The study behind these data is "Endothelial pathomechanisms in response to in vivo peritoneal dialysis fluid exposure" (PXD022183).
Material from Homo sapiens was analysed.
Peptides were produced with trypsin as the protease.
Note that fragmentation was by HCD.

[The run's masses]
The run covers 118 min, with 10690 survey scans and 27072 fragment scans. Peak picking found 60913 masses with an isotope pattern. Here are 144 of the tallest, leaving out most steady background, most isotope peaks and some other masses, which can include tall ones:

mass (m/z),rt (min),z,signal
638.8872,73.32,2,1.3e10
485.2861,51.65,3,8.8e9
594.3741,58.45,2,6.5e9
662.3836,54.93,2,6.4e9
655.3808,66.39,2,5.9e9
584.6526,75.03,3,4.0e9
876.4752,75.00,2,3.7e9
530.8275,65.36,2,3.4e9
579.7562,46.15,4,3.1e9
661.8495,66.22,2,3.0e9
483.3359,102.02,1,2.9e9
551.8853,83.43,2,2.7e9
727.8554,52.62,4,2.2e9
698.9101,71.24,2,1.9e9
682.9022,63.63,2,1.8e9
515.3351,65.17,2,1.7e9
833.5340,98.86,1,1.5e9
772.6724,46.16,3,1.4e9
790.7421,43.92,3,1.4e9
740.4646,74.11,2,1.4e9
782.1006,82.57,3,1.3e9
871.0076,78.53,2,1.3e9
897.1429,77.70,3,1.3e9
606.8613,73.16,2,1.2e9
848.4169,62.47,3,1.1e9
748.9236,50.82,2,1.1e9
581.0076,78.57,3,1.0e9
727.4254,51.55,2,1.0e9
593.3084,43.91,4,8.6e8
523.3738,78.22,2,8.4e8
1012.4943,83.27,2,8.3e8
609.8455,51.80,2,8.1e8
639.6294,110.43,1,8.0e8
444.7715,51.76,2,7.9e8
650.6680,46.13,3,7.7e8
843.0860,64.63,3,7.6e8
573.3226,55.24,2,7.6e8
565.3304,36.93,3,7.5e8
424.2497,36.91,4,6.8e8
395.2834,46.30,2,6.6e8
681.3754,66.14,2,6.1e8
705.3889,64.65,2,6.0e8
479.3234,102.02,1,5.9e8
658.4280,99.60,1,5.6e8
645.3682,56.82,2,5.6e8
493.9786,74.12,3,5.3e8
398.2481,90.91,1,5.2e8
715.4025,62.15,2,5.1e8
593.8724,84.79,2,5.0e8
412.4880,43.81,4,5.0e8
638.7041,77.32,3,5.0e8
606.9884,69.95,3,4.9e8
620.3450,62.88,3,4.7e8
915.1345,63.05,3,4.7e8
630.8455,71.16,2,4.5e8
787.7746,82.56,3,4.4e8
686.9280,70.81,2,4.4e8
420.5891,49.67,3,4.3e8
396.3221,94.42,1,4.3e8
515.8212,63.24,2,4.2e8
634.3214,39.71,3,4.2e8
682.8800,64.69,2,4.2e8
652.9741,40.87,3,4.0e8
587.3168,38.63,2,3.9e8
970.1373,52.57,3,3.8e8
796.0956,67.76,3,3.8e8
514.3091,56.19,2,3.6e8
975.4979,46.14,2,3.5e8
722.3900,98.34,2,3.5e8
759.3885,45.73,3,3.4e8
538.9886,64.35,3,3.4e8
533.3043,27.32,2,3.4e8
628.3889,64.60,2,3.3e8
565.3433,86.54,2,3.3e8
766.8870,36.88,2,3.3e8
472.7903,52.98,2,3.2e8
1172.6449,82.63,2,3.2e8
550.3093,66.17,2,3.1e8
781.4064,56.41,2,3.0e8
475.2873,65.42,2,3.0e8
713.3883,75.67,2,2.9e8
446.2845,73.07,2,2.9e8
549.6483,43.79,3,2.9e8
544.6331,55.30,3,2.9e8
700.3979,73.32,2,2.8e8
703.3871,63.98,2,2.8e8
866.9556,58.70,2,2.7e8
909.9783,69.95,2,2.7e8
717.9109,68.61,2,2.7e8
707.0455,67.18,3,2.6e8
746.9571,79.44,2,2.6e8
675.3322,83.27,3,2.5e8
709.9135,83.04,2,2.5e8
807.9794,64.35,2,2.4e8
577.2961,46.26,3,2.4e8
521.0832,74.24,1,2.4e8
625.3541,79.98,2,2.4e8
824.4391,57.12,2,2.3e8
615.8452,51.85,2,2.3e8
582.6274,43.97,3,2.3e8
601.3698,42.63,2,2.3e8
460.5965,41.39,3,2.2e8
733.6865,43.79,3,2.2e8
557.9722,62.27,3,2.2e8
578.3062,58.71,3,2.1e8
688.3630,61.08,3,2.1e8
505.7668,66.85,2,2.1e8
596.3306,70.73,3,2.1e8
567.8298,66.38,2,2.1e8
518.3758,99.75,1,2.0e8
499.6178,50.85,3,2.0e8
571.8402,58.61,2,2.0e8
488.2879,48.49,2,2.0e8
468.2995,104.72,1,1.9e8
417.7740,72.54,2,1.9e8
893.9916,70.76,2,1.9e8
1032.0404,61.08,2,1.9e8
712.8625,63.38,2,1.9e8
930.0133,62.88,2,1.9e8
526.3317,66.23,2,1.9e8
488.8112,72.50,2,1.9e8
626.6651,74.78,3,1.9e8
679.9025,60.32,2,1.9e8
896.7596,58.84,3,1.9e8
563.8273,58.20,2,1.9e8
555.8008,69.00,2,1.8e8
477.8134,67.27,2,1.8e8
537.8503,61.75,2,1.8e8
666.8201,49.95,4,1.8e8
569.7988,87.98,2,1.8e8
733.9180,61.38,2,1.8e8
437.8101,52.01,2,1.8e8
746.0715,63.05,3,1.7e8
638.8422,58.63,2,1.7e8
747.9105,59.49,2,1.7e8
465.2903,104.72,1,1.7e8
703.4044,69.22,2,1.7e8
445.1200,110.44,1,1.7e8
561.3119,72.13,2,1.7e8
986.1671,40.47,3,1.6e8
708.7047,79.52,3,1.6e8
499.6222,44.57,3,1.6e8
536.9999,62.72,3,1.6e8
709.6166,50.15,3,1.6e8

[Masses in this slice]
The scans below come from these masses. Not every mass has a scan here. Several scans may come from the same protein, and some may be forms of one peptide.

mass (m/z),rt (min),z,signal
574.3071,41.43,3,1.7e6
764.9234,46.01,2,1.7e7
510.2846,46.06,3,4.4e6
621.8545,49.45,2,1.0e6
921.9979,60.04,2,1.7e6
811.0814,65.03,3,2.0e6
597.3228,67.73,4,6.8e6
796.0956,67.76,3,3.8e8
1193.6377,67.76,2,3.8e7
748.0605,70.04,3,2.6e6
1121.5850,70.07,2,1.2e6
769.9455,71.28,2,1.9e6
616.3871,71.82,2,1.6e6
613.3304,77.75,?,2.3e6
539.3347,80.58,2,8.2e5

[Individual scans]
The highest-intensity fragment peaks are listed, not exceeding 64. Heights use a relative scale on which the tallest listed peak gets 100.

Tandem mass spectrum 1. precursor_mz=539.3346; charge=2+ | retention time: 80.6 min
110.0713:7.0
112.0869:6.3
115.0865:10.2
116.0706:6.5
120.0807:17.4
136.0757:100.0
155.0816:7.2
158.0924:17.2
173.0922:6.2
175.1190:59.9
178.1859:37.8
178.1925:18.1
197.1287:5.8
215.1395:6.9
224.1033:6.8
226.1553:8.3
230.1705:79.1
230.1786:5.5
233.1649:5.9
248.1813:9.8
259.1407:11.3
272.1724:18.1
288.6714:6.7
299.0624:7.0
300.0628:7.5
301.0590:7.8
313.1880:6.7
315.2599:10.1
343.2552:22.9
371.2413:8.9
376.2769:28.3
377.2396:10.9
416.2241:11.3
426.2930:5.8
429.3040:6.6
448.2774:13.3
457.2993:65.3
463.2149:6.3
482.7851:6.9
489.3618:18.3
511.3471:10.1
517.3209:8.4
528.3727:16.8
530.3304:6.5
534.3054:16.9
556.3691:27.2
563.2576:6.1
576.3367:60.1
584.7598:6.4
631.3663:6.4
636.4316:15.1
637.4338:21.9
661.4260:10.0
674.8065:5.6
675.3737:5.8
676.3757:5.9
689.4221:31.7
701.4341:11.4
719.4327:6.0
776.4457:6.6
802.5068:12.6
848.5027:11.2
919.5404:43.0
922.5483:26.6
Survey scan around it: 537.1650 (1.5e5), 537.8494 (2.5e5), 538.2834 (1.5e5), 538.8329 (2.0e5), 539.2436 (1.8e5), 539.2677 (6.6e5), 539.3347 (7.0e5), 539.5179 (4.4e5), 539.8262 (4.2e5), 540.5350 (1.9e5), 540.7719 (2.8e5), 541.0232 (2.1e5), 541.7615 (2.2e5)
Sequence: (+229.16)-FAQILTR
Confidence: 95%
Alternatives: none close
From: von Willebrand factor A domain-containing protein 8 (VWA8, A3KMH1)
Explained peaks:
110.0713:7.0 ?
112.0869:6.3 imm R-NH3
115.0865:10.2 ?
116.0706:6.5 ?
120.0807:17.4 imm F
136.0757:100.0 ?
155.0816:7.2 ?
158.0924:17.2 y1-NH3+
173.0922:6.2 ?
175.1190:59.9 y1+
178.1859:37.8 ?
178.1925:18.1 ?
197.1287:5.8 ?
215.1395:6.9 ?
224.1033:6.8 ?
226.1553:8.3 ?
230.1705:79.1 cleaved tag
230.1786:5.5 ?
233.1649:5.9 ?
248.1813:9.8 ?
259.1407:11.3 y2-NH3+
272.1724:18.1 ?
288.6714:6.7 ?
299.0624:7.0 ?
300.0628:7.5 ?
301.0590:7.8 ?
313.1880:6.7 int. AQI
315.2599:10.1 ?
343.2552:22.9 ?
371.2413:8.9 y3-H2O+
376.2769:28.3 ?
377.2396:10.9 b1+
416.2241:11.3 ?
426.2930:5.8 ?
429.3040:6.6 ?
448.2774:13.3 b2+
457.2993:65.3 ?
463.2149:6.3 ?
482.7851:6.9 ?
489.3618:18.3 ?
511.3471:10.1 ?
517.3209:8.4 ?
528.3727:16.8 ?
530.3304:6.5 precursor-H2O++
534.3054:16.9 ?
556.3691:27.2 ?
563.2576:6.1 ?
576.3367:60.1 b3+
584.7598:6.4 ?
631.3663:6.4 ?
636.4316:15.1 ?
637.4338:21.9 ?
661.4260:10.0 a4+
674.8065:5.6 ?
675.3737:5.8 ?
676.3757:5.9 ?
689.4221:31.7 b4+
701.4341:11.4 y6+
719.4327:6.0 ?
776.4457:6.6 ?
802.5068:12.6 b5+
848.5027:11.2 ?
919.5404:43.0 ?
922.5483:26.6 ?

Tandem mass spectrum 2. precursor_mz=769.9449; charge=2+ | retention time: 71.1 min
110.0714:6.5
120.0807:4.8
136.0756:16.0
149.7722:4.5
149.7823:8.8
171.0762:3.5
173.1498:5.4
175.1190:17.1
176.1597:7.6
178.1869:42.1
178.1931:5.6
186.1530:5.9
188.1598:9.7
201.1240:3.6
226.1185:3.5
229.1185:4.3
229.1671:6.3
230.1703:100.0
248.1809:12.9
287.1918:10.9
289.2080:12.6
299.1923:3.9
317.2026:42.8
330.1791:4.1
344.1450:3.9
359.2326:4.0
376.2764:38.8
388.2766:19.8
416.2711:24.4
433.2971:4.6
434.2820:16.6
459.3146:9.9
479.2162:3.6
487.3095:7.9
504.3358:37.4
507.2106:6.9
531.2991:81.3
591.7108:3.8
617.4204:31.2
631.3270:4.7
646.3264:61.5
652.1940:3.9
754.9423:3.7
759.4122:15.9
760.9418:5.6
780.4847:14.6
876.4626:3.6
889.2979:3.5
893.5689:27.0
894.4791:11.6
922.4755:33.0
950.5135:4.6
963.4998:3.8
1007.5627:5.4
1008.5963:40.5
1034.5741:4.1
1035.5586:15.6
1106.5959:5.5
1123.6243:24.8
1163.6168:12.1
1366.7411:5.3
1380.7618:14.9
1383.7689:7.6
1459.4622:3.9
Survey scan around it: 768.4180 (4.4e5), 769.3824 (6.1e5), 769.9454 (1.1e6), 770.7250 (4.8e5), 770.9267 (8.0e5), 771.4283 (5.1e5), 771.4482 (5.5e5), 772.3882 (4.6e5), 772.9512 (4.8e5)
Sequence: (+229.16)-SVN(+0.98)DLYIQK(+229.16)
Confidence: 99%
Alternatives: none close
From: Heparin cofactor 2 (SERPIND1, P05546)
Explained peaks:
110.0714:6.5 ?
120.0807:4.8 ?
136.0756:16.0 imm Y
149.7722:4.5 ?
149.7823:8.8 ?
171.0762:3.5 ?
173.1498:5.4 ?
175.1190:17.1 ?
176.1597:7.6 ?
178.1869:42.1 ?
178.1931:5.6 ?
186.1530:5.9 ?
188.1598:9.7 ?
201.1240:3.6 int. DL-CO
226.1185:3.5 ?
229.1185:4.3 int. DL
229.1671:6.3 ?
230.1703:100.0 cleaved tag
248.1809:12.9 ?
287.1918:10.9 ?
289.2080:12.6 a1+
299.1923:3.9 ?
317.2026:42.8 b1+
330.1791:4.1 ?
344.1450:3.9 int. N(+0.98)DL
359.2326:4.0 ?
376.2764:38.8 y1+
388.2766:19.8 a2+
416.2711:24.4 b2+
433.2971:4.6 ?
434.2820:16.6 ?
459.3146:9.9 ?
479.2162:3.6 ?
487.3095:7.9 y2-NH3+
504.3358:37.4 y2+
507.2106:6.9 int. N(+0.98)DLY
531.2991:81.3 b3+
591.7108:3.8 ?
617.4204:31.2 y3+
631.3270:4.7 ?
646.3264:61.5 b4+
652.1940:3.9 ?
754.9423:3.7 ?
759.4122:15.9 b5+
760.9418:5.6 precursor-H2O++
780.4847:14.6 y4+
876.4626:3.6 ?
889.2979:3.5 ?
893.5689:27.0 y5+
894.4791:11.6 a6+
922.4755:33.0 b6+
950.5135:4.6 ?
963.4998:3.8 ?
1007.5627:5.4 a7+
1008.5963:40.5 y6+
1034.5741:4.1 ?
1035.5586:15.6 b7+
1106.5959:5.5 y7-NH3+
1123.6243:24.8 y7+
1163.6168:12.1 b8+
1366.7411:5.3 ?
1380.7618:14.9 ?
1383.7689:7.6 ?
1459.4622:3.9 ?

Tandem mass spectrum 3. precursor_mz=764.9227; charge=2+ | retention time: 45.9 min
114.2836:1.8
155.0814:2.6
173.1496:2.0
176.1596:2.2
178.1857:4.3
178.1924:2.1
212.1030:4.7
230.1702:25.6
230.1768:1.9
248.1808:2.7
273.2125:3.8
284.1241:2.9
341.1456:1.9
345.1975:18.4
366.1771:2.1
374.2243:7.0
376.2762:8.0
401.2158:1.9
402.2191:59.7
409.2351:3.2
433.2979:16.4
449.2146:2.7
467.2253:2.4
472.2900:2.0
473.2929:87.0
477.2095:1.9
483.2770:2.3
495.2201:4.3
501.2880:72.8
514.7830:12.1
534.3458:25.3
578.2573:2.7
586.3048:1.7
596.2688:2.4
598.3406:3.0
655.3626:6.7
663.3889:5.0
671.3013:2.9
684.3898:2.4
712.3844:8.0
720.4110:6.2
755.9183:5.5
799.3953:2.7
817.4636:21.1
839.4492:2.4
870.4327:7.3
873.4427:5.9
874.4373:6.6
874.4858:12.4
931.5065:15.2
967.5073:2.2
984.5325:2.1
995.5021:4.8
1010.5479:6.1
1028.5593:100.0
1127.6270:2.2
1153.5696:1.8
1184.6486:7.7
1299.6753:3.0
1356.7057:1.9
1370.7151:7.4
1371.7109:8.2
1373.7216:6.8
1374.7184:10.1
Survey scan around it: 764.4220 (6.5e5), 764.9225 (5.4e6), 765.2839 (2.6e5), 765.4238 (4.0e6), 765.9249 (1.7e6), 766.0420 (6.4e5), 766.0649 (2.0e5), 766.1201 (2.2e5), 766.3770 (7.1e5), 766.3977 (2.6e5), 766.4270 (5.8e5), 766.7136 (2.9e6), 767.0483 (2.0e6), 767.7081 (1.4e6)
Sequence: (+229.16)-DGVPGGPGETGK(+229.16)
Confidence: 99%
Alternatives: none close
From: Collagen alpha-3(VI) chain (COL6A3, P12111)
Explained peaks:
114.2836:1.8 ?
155.0814:2.6 int. PG
173.1496:2.0 ?
176.1596:2.2 ?
178.1857:4.3 ?
178.1924:2.1 ?
212.1030:4.7 int. PGG
230.1702:25.6 cleaved tag
230.1768:1.9 ?
248.1808:2.7 ?
273.2125:3.8 ?
284.1241:2.9 int. PGE
341.1456:1.9 int. GPGE
345.1975:18.4 b1+
366.1771:2.1 int. PGGPG
374.2243:7.0 a2+
376.2762:8.0 y1+
401.2158:1.9 ?
402.2191:59.7 b2+
409.2351:3.2 y6++
433.2979:16.4 y2+
449.2146:2.7 ?
467.2253:2.4 ?
472.2900:2.0 ?
473.2929:87.0 a3+
477.2095:1.9 ?
483.2770:2.3 b3-H2O+
495.2201:4.3 int. PGGPGE
501.2880:72.8 b3+
514.7830:12.1 y9++
534.3458:25.3 y3+
578.2573:2.7 ?
586.3048:1.7 ?
596.2688:2.4 ?
598.3406:3.0 b4+
655.3626:6.7 b5+
663.3889:5.0 y4+
671.3013:2.9 ?
684.3898:2.4 a6+
712.3844:8.0 b6+
720.4110:6.2 y5+
755.9183:5.5 precursor-H2O++
799.3953:2.7 ?
817.4636:21.1 y6+
839.4492:2.4 ?
870.4327:7.3 ?
873.4427:5.9 ?
874.4373:6.6 ?
874.4858:12.4 y7+
931.5065:15.2 y8+
967.5073:2.2 a9+
984.5325:2.1 ?
995.5021:4.8 b9+
1010.5479:6.1 y9-H2O+
1028.5593:100.0 y9+
1127.6270:2.2 y10+
1153.5696:1.8 b11+
1184.6486:7.7 y11+
1299.6753:3.0 ?
1356.7057:1.9 ?
1370.7151:7.4 ?
1371.7109:8.2 ?
1373.7216:6.8 ?
1374.7184:10.1 ?

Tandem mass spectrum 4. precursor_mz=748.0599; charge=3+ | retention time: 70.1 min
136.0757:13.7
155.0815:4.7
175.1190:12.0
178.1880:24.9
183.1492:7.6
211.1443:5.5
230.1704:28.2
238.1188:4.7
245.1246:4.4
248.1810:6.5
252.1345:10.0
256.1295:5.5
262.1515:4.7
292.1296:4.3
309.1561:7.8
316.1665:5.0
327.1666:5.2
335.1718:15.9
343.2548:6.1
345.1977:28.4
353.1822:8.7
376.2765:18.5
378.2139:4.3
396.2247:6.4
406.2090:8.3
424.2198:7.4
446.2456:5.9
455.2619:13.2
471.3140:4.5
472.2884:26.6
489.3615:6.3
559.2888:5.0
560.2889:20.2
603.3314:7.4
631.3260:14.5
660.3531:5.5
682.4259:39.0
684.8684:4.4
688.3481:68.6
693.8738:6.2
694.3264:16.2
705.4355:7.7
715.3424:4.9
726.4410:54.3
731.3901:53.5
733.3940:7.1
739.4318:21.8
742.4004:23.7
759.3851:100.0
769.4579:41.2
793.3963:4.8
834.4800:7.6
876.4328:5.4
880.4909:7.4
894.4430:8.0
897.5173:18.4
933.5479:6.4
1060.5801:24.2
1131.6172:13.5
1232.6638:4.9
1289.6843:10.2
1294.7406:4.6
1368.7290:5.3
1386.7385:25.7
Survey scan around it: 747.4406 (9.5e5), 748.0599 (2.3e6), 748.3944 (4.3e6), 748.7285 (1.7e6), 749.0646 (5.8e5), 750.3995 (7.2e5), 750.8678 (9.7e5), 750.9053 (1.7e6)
Sequence: (+229.16)-N(+0.98)TNAGAPPGTAYQSPLPLSR
Confidence: 99%
Alternatives: none close
From: 2-oxoglutarate dehydrogenase complex component E1 (OGDH, Q02218)
Explained peaks:
136.0757:13.7 imm Y
155.0815:4.7 int. PG
175.1190:12.0 y1+
178.1880:24.9 ?
183.1492:7.6 int. PL-CO
211.1443:5.5 int. PL
230.1704:28.2 cleaved tag
238.1188:4.7 int. PGT-H2O
245.1246:4.4 y2-NH3+
248.1810:6.5 ?
252.1345:10.0 int. PPG
256.1295:5.5 int. PGT
262.1515:4.7 y2+
292.1296:4.3 int. YQ
309.1561:7.8 ?
316.1665:5.0 ?
327.1666:5.2 int. PGTA
335.1718:15.9 ?
343.2548:6.1 ?
345.1977:28.4 b1+
353.1822:8.7 int. PPGT
376.2765:18.5 ?
378.2139:4.3 ?
396.2247:6.4 ?
406.2090:8.3 ?
424.2198:7.4 int. PPGTA
446.2456:5.9 b2+
455.2619:13.2 y4-NH3+
471.3140:4.5 ?
472.2884:26.6 y4+
489.3615:6.3 ?
559.2888:5.0 ?
560.2889:20.2 b3+
603.3314:7.4 a4+
631.3260:14.5 b4+
660.3531:5.5 a5+
682.4259:39.0 y6+
684.8684:4.4 y13-H2O++
688.3481:68.6 b5+
693.8738:6.2 y13++
694.3264:16.2 ?
705.4355:7.7 ?
715.3424:4.9 ?
726.4410:54.3 ?
731.3901:53.5 a6+
733.3940:7.1 y14-H2O++
739.4318:21.8 ?
742.4004:23.7 y14++
759.3851:100.0 b6+
769.4579:41.2 y7+
793.3963:4.8 ?
834.4800:7.6 ?
876.4328:5.4 ?
880.4909:7.4 y8-NH3+
894.4430:8.0 ?
897.5173:18.4 y8+
933.5479:6.4 ?
1060.5801:24.2 y9+
1131.6172:13.5 y10+
1232.6638:4.9 y11+
1289.6843:10.2 y12+
1294.7406:4.6 ?
1368.7290:5.3 y13-H2O+
1386.7385:25.7 y13+

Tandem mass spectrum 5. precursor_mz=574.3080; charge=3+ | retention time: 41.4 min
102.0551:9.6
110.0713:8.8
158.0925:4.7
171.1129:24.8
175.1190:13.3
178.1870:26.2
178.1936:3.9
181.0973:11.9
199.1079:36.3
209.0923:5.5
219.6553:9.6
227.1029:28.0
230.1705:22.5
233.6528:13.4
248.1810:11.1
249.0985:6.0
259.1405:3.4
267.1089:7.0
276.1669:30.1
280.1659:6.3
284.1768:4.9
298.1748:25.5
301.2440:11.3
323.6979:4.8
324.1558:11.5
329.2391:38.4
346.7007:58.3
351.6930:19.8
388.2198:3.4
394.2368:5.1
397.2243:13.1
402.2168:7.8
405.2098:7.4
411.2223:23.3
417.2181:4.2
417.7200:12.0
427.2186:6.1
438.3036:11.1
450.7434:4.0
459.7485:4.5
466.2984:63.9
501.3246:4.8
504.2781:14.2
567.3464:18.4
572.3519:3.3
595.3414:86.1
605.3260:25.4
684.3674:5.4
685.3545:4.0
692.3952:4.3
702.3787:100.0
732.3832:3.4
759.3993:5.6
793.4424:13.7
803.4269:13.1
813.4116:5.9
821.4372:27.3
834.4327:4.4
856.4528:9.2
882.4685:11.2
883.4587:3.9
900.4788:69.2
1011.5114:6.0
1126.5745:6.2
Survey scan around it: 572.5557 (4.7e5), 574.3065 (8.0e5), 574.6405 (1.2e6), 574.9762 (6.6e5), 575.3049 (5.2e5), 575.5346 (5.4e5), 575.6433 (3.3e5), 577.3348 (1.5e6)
Sequence: (+229.16)-VHEPEPTPTVETR
Confidence: 99%
Alternatives: none close
From: Monocarboxylate transporter 8 (SLC16A2, P36021)
Explained peaks:
102.0551:9.6 imm E
110.0713:8.8 imm H
158.0925:4.7 y1-NH3+
171.1129:24.8 int. PT-CO
175.1190:13.3 y1+
178.1870:26.2 ?
178.1936:3.9 ?
181.0973:11.9 int. PT-H2O
199.1079:36.3 int. PT
209.0923:5.5 int. EP-H2O
219.6553:9.6 ?
227.1029:28.0 int. EP
230.1705:22.5 cleaved tag
233.6528:13.4 b2++
248.1810:11.1 ?
249.0985:6.0 int. HE-H2O
259.1405:3.4 y2-NH3+
267.1089:7.0 int. HE
276.1669:30.1 y2+
280.1659:6.3 ?
284.1768:4.9 ?
298.1748:25.5 b3++
301.2440:11.3 a1+
323.6979:4.8 ?
324.1558:11.5 int. PEP
329.2391:38.4 b1+
346.7007:58.3 b4++
351.6930:19.8 y6++
388.2198:3.4 ?
394.2368:5.1 ?
397.2243:13.1 ?
402.2168:7.8 y7++
405.2098:7.4 y3+
411.2223:23.3 b5++
417.2181:4.2 ?
417.7200:12.0 ?
427.2186:6.1 int. PTVE
438.3036:11.1 a2+
450.7434:4.0 y8++
459.7485:4.5 b6++
466.2984:63.9 b2+
501.3246:4.8 ?
504.2781:14.2 y4+
567.3464:18.4 a3+
572.3519:3.3 ?
595.3414:86.1 b3+
605.3260:25.4 y5+
684.3674:5.4 y6-H2O+
685.3545:4.0 y6-NH3+
692.3952:4.3 b4+
702.3787:100.0 y6+
732.3832:3.4 ?
759.3993:5.6 ?
793.4424:13.7 a5+
803.4269:13.1 y7+
813.4116:5.9 ?
821.4372:27.3 b5+
834.4327:4.4 ?
856.4528:9.2 ?
882.4685:11.2 y8-H2O+
883.4587:3.9 y8-NH3+
900.4788:69.2 y8+
1011.5114:6.0 y9-H2O+
1126.5745:6.2 y10+

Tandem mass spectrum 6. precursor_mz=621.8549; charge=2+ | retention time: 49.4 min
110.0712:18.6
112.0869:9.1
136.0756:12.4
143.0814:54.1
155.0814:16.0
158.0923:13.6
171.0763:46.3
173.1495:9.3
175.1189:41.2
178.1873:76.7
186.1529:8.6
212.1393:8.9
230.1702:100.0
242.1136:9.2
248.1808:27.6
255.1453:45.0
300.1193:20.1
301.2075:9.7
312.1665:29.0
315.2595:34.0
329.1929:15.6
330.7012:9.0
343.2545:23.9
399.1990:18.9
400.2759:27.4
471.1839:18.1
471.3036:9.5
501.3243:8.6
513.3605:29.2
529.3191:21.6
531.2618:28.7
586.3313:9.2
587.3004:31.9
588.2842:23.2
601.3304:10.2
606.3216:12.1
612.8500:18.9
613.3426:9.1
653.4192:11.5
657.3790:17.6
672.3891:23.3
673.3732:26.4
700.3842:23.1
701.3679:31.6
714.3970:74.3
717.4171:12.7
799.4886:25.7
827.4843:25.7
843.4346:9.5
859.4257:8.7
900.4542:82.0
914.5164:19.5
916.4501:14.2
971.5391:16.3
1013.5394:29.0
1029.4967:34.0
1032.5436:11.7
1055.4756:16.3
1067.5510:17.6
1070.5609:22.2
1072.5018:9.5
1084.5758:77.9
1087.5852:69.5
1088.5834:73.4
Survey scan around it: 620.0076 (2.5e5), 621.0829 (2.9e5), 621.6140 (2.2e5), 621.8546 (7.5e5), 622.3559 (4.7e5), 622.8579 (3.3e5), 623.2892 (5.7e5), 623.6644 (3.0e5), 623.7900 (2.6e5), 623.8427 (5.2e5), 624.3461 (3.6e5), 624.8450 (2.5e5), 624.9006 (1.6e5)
Sequence: (+229.16)-IGEQGISGPR
Confidence: 99%
Alternatives: none close
From: Collagen alpha-3(VI) chain (COL6A3, P12111)
Explained peaks:
110.0712:18.6 ?
112.0869:9.1 imm R-NH3
136.0756:12.4 ?
143.0814:54.1 ?
155.0814:16.0 ?
158.0923:13.6 y1-NH3+
171.0763:46.3 ?
173.1495:9.3 ?
175.1189:41.2 y1+
178.1873:76.7 ?
186.1529:8.6 ?
212.1393:8.9 ?
230.1702:100.0 cleaved tag
242.1136:9.2 int. SGP
248.1808:27.6 ?
255.1453:45.0 y2-NH3+
300.1193:20.1 ?
301.2075:9.7 ?
312.1665:29.0 y3-NH3+
315.2595:34.0 a1+
329.1929:15.6 y3+
330.7012:9.0 ?
343.2545:23.9 b1+
399.1990:18.9 y4-NH3+
400.2759:27.4 b2+
471.1839:18.1 ?
471.3036:9.5 ?
501.3243:8.6 a3+
513.3605:29.2 ?
529.3191:21.6 b3+
531.2618:28.7 ?
586.3313:9.2 y6+
587.3004:31.9 ?
588.2842:23.2 ?
601.3304:10.2 ?
606.3216:12.1 ?
612.8500:18.9 precursor-H2O++
613.3426:9.1 precursor-NH3++
653.4192:11.5 ?
657.3790:17.6 b4+
672.3891:23.3 ?
673.3732:26.4 ?
700.3842:23.1 ?
701.3679:31.6 ?
714.3970:74.3 b5+
717.4171:12.7 ?
799.4886:25.7 a6+
827.4843:25.7 b6+
843.4346:9.5 y8+
859.4257:8.7 ?
900.4542:82.0 y9+
914.5164:19.5 b7+
916.4501:14.2 ?
971.5391:16.3 b8+
1013.5394:29.0 ?
1029.4967:34.0 ?
1032.5436:11.7 ?
1055.4756:16.3 ?
1067.5510:17.6 ?
1070.5609:22.2 ?
1072.5018:9.5 ?
1084.5758:77.9 ?
1087.5852:69.5 ?
1088.5834:73.4 ?

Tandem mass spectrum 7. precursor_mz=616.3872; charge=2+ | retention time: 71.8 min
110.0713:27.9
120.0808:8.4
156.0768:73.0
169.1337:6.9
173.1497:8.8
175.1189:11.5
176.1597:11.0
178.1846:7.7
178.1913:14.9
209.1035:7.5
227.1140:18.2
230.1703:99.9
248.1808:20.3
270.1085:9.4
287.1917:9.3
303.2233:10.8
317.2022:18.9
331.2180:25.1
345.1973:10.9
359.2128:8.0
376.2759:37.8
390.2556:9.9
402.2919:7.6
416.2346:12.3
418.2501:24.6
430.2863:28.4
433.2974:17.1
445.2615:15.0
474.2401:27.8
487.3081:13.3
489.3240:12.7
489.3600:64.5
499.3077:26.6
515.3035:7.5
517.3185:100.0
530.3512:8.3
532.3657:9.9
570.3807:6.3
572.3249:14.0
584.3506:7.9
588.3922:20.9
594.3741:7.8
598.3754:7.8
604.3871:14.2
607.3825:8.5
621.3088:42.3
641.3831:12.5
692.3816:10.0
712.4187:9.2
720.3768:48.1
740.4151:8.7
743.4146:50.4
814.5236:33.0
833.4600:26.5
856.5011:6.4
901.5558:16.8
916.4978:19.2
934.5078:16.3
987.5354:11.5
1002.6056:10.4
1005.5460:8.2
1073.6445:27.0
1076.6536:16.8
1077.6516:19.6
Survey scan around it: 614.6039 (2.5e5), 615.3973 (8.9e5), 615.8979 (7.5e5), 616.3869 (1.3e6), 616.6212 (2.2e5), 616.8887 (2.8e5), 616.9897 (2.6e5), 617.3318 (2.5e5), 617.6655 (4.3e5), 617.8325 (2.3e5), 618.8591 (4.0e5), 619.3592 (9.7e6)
Sequence: (+229.16)-TSPLDLK(+229.16)
Confidence: 99%
Alternatives: none close
From: E3 ubiquitin-protein ligase UBR4 (UBR4, Q5T4S7)
Explained peaks:
110.0713:27.9 ?
120.0808:8.4 ?
156.0768:73.0 ?
169.1337:6.9 ?
173.1497:8.8 ?
175.1189:11.5 ?
176.1597:11.0 ?
178.1846:7.7 ?
178.1913:14.9 ?
209.1035:7.5 ?
227.1140:18.2 ?
230.1703:99.9 cleaved tag
248.1808:20.3 ?
270.1085:9.4 ?
287.1917:9.3 ?
303.2233:10.8 a1+
317.2022:18.9 ?
331.2180:25.1 b1+
345.1973:10.9 ?
359.2128:8.0 ?
376.2759:37.8 y1+
390.2556:9.9 a2+
402.2919:7.6 ?
416.2346:12.3 ?
418.2501:24.6 b2+
430.2863:28.4 ?
433.2974:17.1 ?
445.2615:15.0 ?
474.2401:27.8 ?
487.3081:13.3 a3+
489.3240:12.7 ?
489.3600:64.5 y2+
499.3077:26.6 ?
515.3035:7.5 b3+
517.3185:100.0 ?
530.3512:8.3 ?
532.3657:9.9 ?
570.3807:6.3 ?
572.3249:14.0 ?
584.3506:7.9 ?
588.3922:20.9 ?
594.3741:7.8 ?
598.3754:7.8 ?
604.3871:14.2 y3+
607.3825:8.5 precursor-H2O++
621.3088:42.3 ?
641.3831:12.5 ?
692.3816:10.0 ?
712.4187:9.2 ?
720.3768:48.1 ?
740.4151:8.7 ?
743.4146:50.4 b5+
814.5236:33.0 y5+
833.4600:26.5 ?
856.5011:6.4 b6+
901.5558:16.8 y6+
916.4978:19.2 ?
934.5078:16.3 ?
987.5354:11.5 ?
1002.6056:10.4 ?
1005.5460:8.2 ?
1073.6445:27.0 ?
1076.6536:16.8 ?
1077.6516:19.6 ?

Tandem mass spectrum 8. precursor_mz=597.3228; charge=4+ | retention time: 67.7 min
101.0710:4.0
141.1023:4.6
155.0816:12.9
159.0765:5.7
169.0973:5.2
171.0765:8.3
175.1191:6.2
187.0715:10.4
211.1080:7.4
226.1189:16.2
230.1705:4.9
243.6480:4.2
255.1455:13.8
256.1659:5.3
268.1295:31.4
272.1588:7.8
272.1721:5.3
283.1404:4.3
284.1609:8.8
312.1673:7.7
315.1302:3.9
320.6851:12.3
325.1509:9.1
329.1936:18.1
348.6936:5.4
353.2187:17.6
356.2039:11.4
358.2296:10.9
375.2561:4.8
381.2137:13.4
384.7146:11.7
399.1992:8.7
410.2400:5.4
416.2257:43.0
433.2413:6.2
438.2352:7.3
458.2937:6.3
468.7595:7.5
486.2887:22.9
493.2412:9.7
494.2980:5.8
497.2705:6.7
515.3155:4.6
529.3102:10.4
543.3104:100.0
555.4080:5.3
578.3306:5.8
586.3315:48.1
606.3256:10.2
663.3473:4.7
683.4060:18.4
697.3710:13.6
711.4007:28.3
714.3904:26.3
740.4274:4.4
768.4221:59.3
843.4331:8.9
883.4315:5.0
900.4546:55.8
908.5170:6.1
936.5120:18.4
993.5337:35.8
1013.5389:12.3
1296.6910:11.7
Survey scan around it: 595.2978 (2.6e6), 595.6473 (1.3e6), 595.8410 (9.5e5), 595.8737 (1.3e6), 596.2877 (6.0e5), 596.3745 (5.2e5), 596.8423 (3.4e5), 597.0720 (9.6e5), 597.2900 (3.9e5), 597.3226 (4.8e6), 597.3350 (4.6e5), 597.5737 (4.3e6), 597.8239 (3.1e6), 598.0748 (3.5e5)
Against scan 6, this peptide measures about 1143.57 Da heavier. Recurring here: scan 6's y1+, y3+, y6+, y8+ and y9+.
Sequence: (+229.16)-GAQGPAGPAGPP(+15.99)GLIGEQGISGPR
Confidence: 70%
Alternatives: something else [30%]
From: Collagen alpha-3(VI) chain (COL6A3, P12111), if the peptide is right
Explained peaks:
101.0710:4.0 imm Q
141.1023:4.6 int. PA-CO
155.0816:12.9 int. GP
159.0765:5.7 int. GE-CO
169.0973:5.2 int. PA
171.0765:8.3 int. P(+15.99)G
175.1191:6.2 y1+
187.0715:10.4 int. GE
211.1080:7.4 int. PP(+15.99)
226.1189:16.2 int. GPA
230.1705:4.9 cleaved tag
243.6480:4.2 ?
255.1455:13.8 y2-NH3+
256.1659:5.3 ?
268.1295:31.4 int. GPP(+15.99)
272.1588:7.8 ?
272.1721:5.3 y2+
283.1404:4.3 int. QGP
284.1609:8.8 int. P(+15.99)GL
312.1673:7.7 y3-NH3+
315.1302:3.9 int. GEQ
320.6851:12.3 ?
325.1509:9.1 int. GPP(+15.99)G
329.1936:18.1 y3+
348.6936:5.4 y7-H2O++
353.2187:17.6 ?
356.2039:11.4 ?
358.2296:10.9 b2+
375.2561:4.8 ?
381.2137:13.4 int. PP(+15.99)GL
384.7146:11.7 ?
399.1992:8.7 y4-NH3+
410.2400:5.4 ?
416.2257:43.0 y4+
433.2413:6.2 ?
438.2352:7.3 ?
458.2937:6.3 a3+
468.7595:7.5 ?
486.2887:22.9 b3+
493.2412:9.7 int. PAGPP(+15.99)G
494.2980:5.8 int. PP(+15.99)GLI
497.2705:6.7 ?
515.3155:4.6 a4+
529.3102:10.4 y5+
543.3104:100.0 b4+
555.4080:5.3 ?
578.3306:5.8 ?
586.3315:48.1 y6+
606.3256:10.2 ?
663.3473:4.7 ?
683.4060:18.4 a6+
697.3710:13.6 y14++
711.4007:28.3 b6+
714.3904:26.3 y7+
740.4274:4.4 a7+
768.4221:59.3 b7+
843.4331:8.9 y8+
883.4315:5.0 y9-NH3+
900.4546:55.8 y9+
908.5170:6.1 a9+
936.5120:18.4 b9+
993.5337:35.8 b10+
1013.5389:12.3 y10+
1296.6910:11.7 y13+

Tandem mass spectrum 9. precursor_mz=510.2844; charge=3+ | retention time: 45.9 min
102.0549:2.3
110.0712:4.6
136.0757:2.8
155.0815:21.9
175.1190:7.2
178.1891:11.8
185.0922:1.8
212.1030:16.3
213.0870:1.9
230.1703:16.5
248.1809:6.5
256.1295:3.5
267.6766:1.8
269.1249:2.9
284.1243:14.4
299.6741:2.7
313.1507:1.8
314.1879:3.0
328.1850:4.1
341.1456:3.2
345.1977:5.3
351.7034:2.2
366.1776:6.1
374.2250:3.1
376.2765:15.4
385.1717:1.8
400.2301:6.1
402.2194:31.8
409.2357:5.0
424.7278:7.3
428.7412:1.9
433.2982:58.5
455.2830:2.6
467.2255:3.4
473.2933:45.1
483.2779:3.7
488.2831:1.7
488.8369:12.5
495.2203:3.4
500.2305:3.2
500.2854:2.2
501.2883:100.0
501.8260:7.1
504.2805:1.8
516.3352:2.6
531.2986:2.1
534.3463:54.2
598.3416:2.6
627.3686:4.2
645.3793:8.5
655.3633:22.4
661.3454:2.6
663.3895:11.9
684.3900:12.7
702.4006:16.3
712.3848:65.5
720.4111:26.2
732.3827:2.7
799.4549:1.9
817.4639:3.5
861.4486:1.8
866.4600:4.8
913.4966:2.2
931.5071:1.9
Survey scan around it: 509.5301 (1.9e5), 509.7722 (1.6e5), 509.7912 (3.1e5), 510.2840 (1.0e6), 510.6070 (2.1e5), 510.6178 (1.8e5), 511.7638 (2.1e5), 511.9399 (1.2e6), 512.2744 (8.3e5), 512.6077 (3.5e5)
Same neutral mass as scan 3, at another charge and at about the same time. Shared peaks include scan 3's y1+, y2+, y3+, y4+, y5+, y6+, y6++ and y8+.
Sequence: (+229.16)-DGVPGGPGETGK(+229.16)
Confidence: 99%
Alternatives: none close
From: Collagen alpha-3(VI) chain (COL6A3, P12111)
Explained peaks:
102.0549:2.3 imm E
110.0712:4.6 ?
136.0757:2.8 ?
155.0815:21.9 int. PG
175.1190:7.2 ?
178.1891:11.8 ?
185.0922:1.8 ?
212.1030:16.3 int. PGG
213.0870:1.9 ?
230.1703:16.5 cleaved tag
248.1809:6.5 ?
256.1295:3.5 ?
267.6766:1.8 y3++
269.1249:2.9 int. GGPG
284.1243:14.4 int. PGE
299.6741:2.7 ?
313.1507:1.8 ?
314.1879:3.0 ?
328.1850:4.1 ?
341.1456:3.2 int. GPGE
345.1977:5.3 b1+
351.7034:2.2 y5-H2O++
366.1776:6.1 int. PGGPG
374.2250:3.1 a2+
376.2765:15.4 y1+
385.1717:1.8 int. PGET
400.2301:6.1 y6-H2O++
402.2194:31.8 b2+
409.2357:5.0 y6++
424.7278:7.3 ?
428.7412:1.9 y7-H2O++
433.2982:58.5 y2+
455.2830:2.6 ?
467.2255:3.4 ?
473.2933:45.1 a3+
483.2779:3.7 b3-H2O+
488.2831:1.7 ?
488.8369:12.5 ?
495.2203:3.4 int. PGGPGE
500.2305:3.2 ?
500.2854:2.2 ?
501.2883:100.0 b3+
501.8260:7.1 ?
504.2805:1.8 precursor-H2O+++
516.3352:2.6 y3-H2O+
531.2986:2.1 ?
534.3463:54.2 y3+
598.3416:2.6 b4+
627.3686:4.2 a5+
645.3793:8.5 y4-H2O+
655.3633:22.4 b5+
661.3454:2.6 ?
663.3895:11.9 y4+
684.3900:12.7 a6+
702.4006:16.3 y5-H2O+
712.3848:65.5 b6+
720.4111:26.2 y5+
732.3827:2.7 ?
799.4549:1.9 y6-H2O+
817.4639:3.5 y6+
861.4486:1.8 ?
866.4600:4.8 b8+
913.4966:2.2 y8-H2O+
931.5071:1.9 y8+

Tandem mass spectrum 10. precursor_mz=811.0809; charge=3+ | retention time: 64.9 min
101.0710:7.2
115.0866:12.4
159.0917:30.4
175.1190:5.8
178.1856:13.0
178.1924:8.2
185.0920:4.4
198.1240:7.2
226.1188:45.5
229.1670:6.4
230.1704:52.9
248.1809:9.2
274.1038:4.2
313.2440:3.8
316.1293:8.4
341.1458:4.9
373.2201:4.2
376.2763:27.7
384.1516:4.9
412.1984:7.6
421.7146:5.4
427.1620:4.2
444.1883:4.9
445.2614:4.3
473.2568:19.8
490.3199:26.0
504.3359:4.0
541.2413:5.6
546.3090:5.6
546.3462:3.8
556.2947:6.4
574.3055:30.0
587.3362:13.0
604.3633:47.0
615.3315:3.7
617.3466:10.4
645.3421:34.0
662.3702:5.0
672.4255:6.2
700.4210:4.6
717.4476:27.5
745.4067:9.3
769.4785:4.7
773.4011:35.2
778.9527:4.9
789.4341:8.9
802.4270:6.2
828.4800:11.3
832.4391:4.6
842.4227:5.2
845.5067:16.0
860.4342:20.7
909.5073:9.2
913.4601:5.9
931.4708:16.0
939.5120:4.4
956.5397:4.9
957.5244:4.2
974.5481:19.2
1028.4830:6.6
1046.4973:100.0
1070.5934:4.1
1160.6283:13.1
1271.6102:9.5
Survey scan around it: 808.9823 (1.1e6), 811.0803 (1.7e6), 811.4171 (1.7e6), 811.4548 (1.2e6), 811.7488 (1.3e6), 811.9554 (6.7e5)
Sequence: (+229.16)-GGETAQSADPQWEQLNNK(+229.16)
Confidence: 99%
Alternatives: none close
From: Heparin cofactor 2 (SERPIND1, P05546)
Explained peaks:
101.0710:7.2 imm Q
115.0866:12.4 ?
159.0917:30.4 imm W
175.1190:5.8 ?
178.1856:13.0 ?
178.1924:8.2 ?
185.0920:4.4 ?
198.1240:7.2 int. PQ-CO
226.1188:45.5 int. PQ
229.1670:6.4 ?
230.1704:52.9 cleaved tag
248.1809:9.2 ?
274.1038:4.2 int. SAD
313.2440:3.8 ?
316.1293:8.4 int. WE
341.1458:4.9 int. DPQ
373.2201:4.2 ?
376.2763:27.7 y1+
384.1516:4.9 ?
412.1984:7.6 int. PQW
421.7146:5.4 ?
427.1620:4.2 ?
444.1883:4.9 int. QWE
445.2614:4.3 a3+
473.2568:19.8 b3+
490.3199:26.0 y2+
504.3359:4.0 ?
541.2413:5.6 int. PQWE
546.3090:5.6 a4+
546.3462:3.8 ?
556.2947:6.4 b4-H2O+
574.3055:30.0 b4+
587.3362:13.0 y3-NH3+
604.3633:47.0 y3+
615.3315:3.7 ?
617.3466:10.4 a5+
645.3421:34.0 b5+
662.3702:5.0 ?
672.4255:6.2 ?
700.4210:4.6 y4-NH3+
717.4476:27.5 y4+
745.4067:9.3 a6+
769.4785:4.7 ?
773.4011:35.2 b6+
778.9527:4.9 ?
789.4341:8.9 ?
802.4270:6.2 ?
828.4800:11.3 y5-NH3+
832.4391:4.6 a7+
842.4227:5.2 b7-H2O+
845.5067:16.0 y5+
860.4342:20.7 b7+
909.5073:9.2 ?
913.4601:5.9 b8-H2O+
931.4708:16.0 b8+
939.5120:4.4 ?
956.5397:4.9 y6-H2O+
957.5244:4.2 y6-NH3+
974.5481:19.2 y6+
1028.4830:6.6 b9-H2O+
1046.4973:100.0 b9+
1070.5934:4.1 ?
1160.6283:13.1 y7+
1271.6102:9.5 b11+

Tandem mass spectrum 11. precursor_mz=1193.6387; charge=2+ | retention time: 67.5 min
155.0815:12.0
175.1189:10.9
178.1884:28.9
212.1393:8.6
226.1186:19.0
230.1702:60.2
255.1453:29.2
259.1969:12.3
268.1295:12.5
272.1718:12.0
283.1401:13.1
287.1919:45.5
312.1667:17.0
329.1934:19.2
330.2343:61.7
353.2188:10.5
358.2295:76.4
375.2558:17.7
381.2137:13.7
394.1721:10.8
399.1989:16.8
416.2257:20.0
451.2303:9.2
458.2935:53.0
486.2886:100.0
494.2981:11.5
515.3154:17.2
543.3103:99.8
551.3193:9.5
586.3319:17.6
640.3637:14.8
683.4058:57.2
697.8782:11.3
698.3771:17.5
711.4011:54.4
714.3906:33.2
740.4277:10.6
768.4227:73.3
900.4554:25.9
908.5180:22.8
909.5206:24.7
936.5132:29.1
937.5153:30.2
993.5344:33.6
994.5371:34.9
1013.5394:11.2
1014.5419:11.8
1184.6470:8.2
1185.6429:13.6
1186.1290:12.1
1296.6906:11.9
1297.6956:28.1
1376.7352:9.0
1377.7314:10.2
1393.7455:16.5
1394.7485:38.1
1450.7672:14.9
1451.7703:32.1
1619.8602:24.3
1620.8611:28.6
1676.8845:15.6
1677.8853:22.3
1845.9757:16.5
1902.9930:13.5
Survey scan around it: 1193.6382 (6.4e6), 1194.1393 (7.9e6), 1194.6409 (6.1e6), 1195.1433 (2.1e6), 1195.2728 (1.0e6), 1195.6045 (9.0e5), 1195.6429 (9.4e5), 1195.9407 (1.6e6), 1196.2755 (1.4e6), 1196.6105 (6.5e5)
Against scan 6, this peptide measures about 1143.57 Da heavier. Shared peaks include scan 6's y1+, y3+, y6+ and y9+.
Sequence: (+229.16)-GAQGPAGPAGPP(+15.99)GLIGEQGISGPR
Confidence: 70%
Alternatives: something else [30%]
From: Collagen alpha-3(VI) chain (COL6A3, P12111), if the peptide is right
Explained peaks:
155.0815:12.0 int. GP
175.1189:10.9 y1+
178.1884:28.9 ?
212.1393:8.6 ?
226.1186:19.0 int. GPA
230.1702:60.2 cleaved tag
255.1453:29.2 y2-NH3+
259.1969:12.3 a1+
268.1295:12.5 int. GPP(+15.99)
272.1718:12.0 y2+
283.1401:13.1 int. QGP
287.1919:45.5 b1+
312.1667:17.0 y3-NH3+
329.1934:19.2 y3+
330.2343:61.7 a2+
353.2188:10.5 ?
358.2295:76.4 b2+
375.2558:17.7 ?
381.2137:13.7 int. PP(+15.99)GL
394.1721:10.8 ?
399.1989:16.8 y4-NH3+
416.2257:20.0 y4+
451.2303:9.2 int. PAGPAG
458.2935:53.0 a3+
486.2886:100.0 b3+
494.2981:11.5 int. PP(+15.99)GLI
515.3154:17.2 a4+
543.3103:99.8 b4+
551.3193:9.5 int. PP(+15.99)GLIG
586.3319:17.6 y6+
640.3637:14.8 b5+
683.4058:57.2 a6+
697.8782:11.3 ?
698.3771:17.5 ?
711.4011:54.4 b6+
714.3906:33.2 y7+
740.4277:10.6 a7+
768.4227:73.3 b7+
900.4554:25.9 y9+
908.5180:22.8 a9+
909.5206:24.7 a9+ iso1
936.5132:29.1 b9+
937.5153:30.2 b9+ iso1
993.5344:33.6 b10+
994.5371:34.9 b10+ iso1
1013.5394:11.2 y10+
1014.5419:11.8 y10+ iso1
1184.6470:8.2 ?
1185.6429:13.6 ?
1186.1290:12.1 ?
1296.6906:11.9 y13+
1297.6956:28.1 ?
1376.7352:9.0 ?
1377.7314:10.2 ?
1393.7455:16.5 y14+
1394.7485:38.1 ?
1450.7672:14.9 y15+
1451.7703:32.1 ?
1619.8602:24.3 ?
1620.8611:28.6 ?
1676.8845:15.6 ?
1677.8853:22.3 ?
1845.9757:16.5 ?
1902.9930:13.5 ?

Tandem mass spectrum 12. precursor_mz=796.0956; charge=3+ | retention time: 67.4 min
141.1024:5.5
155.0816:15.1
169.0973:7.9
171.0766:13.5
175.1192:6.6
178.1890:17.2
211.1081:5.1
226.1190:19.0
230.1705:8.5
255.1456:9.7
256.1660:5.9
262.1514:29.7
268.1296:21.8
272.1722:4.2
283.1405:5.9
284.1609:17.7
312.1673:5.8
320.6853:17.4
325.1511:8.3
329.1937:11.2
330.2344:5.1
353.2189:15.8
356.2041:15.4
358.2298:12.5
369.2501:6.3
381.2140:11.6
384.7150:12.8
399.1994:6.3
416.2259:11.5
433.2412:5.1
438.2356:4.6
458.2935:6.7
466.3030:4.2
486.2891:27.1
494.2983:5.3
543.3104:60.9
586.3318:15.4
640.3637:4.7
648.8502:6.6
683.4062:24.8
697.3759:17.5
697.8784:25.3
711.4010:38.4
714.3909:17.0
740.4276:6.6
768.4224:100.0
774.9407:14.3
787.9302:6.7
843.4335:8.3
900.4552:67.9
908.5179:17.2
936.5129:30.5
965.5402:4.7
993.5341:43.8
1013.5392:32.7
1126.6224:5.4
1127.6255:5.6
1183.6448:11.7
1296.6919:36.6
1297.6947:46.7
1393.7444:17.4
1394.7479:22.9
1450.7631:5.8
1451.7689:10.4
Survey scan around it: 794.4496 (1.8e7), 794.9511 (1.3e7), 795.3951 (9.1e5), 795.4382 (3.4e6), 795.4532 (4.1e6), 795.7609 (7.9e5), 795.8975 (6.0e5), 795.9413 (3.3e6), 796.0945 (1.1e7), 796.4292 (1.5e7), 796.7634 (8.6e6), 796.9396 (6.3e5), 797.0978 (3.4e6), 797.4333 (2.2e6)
Compared with scan 6, this peptide measures about 1143.57 Da heavier. Shared peaks include scan 6's y1+, y3+, y6+, y8+ and y9+.
Sequence: (+229.16)-GAQGPAGPAGPP(+15.99)GLIGEQGISGPR
Confidence: 90%
Alternatives: none close
From: Collagen alpha-3(VI) chain (COL6A3, P12111)
Explained peaks:
141.1024:5.5 int. PA-CO
155.0816:15.1 int. GP
169.0973:7.9 int. PA
171.0766:13.5 int. P(+15.99)G
175.1192:6.6 y1+
178.1890:17.2 ?
211.1081:5.1 int. PP(+15.99)
226.1190:19.0 int. GPA
230.1705:8.5 cleaved tag
255.1456:9.7 y2-NH3+
256.1660:5.9 ?
262.1514:29.7 ?
268.1296:21.8 int. GPP(+15.99)
272.1722:4.2 y2+
283.1405:5.9 int. QGP
284.1609:17.7 int. P(+15.99)GL
312.1673:5.8 y3-NH3+
320.6853:17.4 ?
325.1511:8.3 int. GPP(+15.99)G
329.1937:11.2 y3+
330.2344:5.1 a2+
353.2189:15.8 ?
356.2041:15.4 ?
358.2298:12.5 b2+
369.2501:6.3 ?
381.2140:11.6 int. PP(+15.99)GL
384.7150:12.8 ?
399.1994:6.3 y4-NH3+
416.2259:11.5 y4+
433.2412:5.1 ?
438.2356:4.6 ?
458.2935:6.7 a3+
466.3030:4.2 ?
486.2891:27.1 b3+
494.2983:5.3 int. PP(+15.99)GLI
543.3104:60.9 b4+
586.3318:15.4 y6+
640.3637:4.7 b5+
648.8502:6.6 y13++
683.4062:24.8 a6+
697.3759:17.5 y14++
697.8784:25.3 y14++ iso1
711.4010:38.4 b6+
714.3909:17.0 y7+
740.4276:6.6 a7+
768.4224:100.0 b7+
774.9407:14.3 ?
787.9302:6.7 ?
843.4335:8.3 y8+
900.4552:67.9 y9+
908.5179:17.2 a9+
936.5129:30.5 b9+
965.5402:4.7 a10+
993.5341:43.8 b10+
1013.5392:32.7 y10+
1126.6224:5.4 y11+
1127.6255:5.6 y11+ iso1
1183.6448:11.7 y12+
1296.6919:36.6 y13+
1297.6947:46.7 y13+ iso1
1393.7444:17.4 y14+
1394.7479:22.9 y14+ iso1
1450.7631:5.8 y15+
1451.7689:10.4 ?

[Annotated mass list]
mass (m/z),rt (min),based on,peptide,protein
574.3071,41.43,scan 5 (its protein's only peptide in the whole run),(+229.16)-VHEPEPTPTVETR,SLC16A2 (rests on one peptide)
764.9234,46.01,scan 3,(+229.16)-DGVPGGPGETGK(+229.16),COL6A3
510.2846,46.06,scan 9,(+229.16)-DGVPGGPGETGK(+229.16),COL6A3
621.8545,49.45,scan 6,(+229.16)-IGEQGISGPR,COL6A3
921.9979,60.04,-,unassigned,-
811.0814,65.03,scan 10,(+229.16)-GGETAQSADPQWEQLNNK(+229.16),SERPIND1
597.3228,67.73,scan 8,(+229.16)-GAQGPAGPAGPP(+15.99)GLIGEQGISGPR (uncertain),"COL6A3, if the peptide is right"
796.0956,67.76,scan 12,(+229.16)-GAQGPAGPAGPP(+15.99)GLIGEQGISGPR,COL6A3
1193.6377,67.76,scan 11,(+229.16)-GAQGPAGPAGPP(+15.99)GLIGEQGISGPR (uncertain),"COL6A3, if the peptide is right"
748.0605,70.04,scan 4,(+229.16)-N(+0.98)TNAGAPPGTAYQSPLPLSR,OGDH
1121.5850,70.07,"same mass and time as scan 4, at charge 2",(+229.16)-N(+0.98)TNAGAPPGTAYQSPLPLSR,OGDH
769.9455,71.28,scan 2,(+229.16)-SVN(+0.98)DLYIQK(+229.16),SERPIND1
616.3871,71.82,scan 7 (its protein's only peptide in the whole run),(+229.16)-TSPLDLK(+229.16),UBR4 (rests on one peptide)
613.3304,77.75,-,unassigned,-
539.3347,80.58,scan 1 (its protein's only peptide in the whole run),(+229.16)-FAQILTR,VWA8 (rests on one peptide)

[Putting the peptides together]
- Scans 2 and 10: 2 peptides of Heparin cofactor 2 (SERPIND1, P05546). These scans cover residues 31-48 and 220-228 of its 499 residues.
- Scans 3, 6, 9 and 12: 3 peptides of Collagen alpha-3(VI) chain (COL6A3, P12111). These scans cover residues 2185-2196 and 2228-2251 of its 3177 residues. Scans 8 and 11 may belong here too.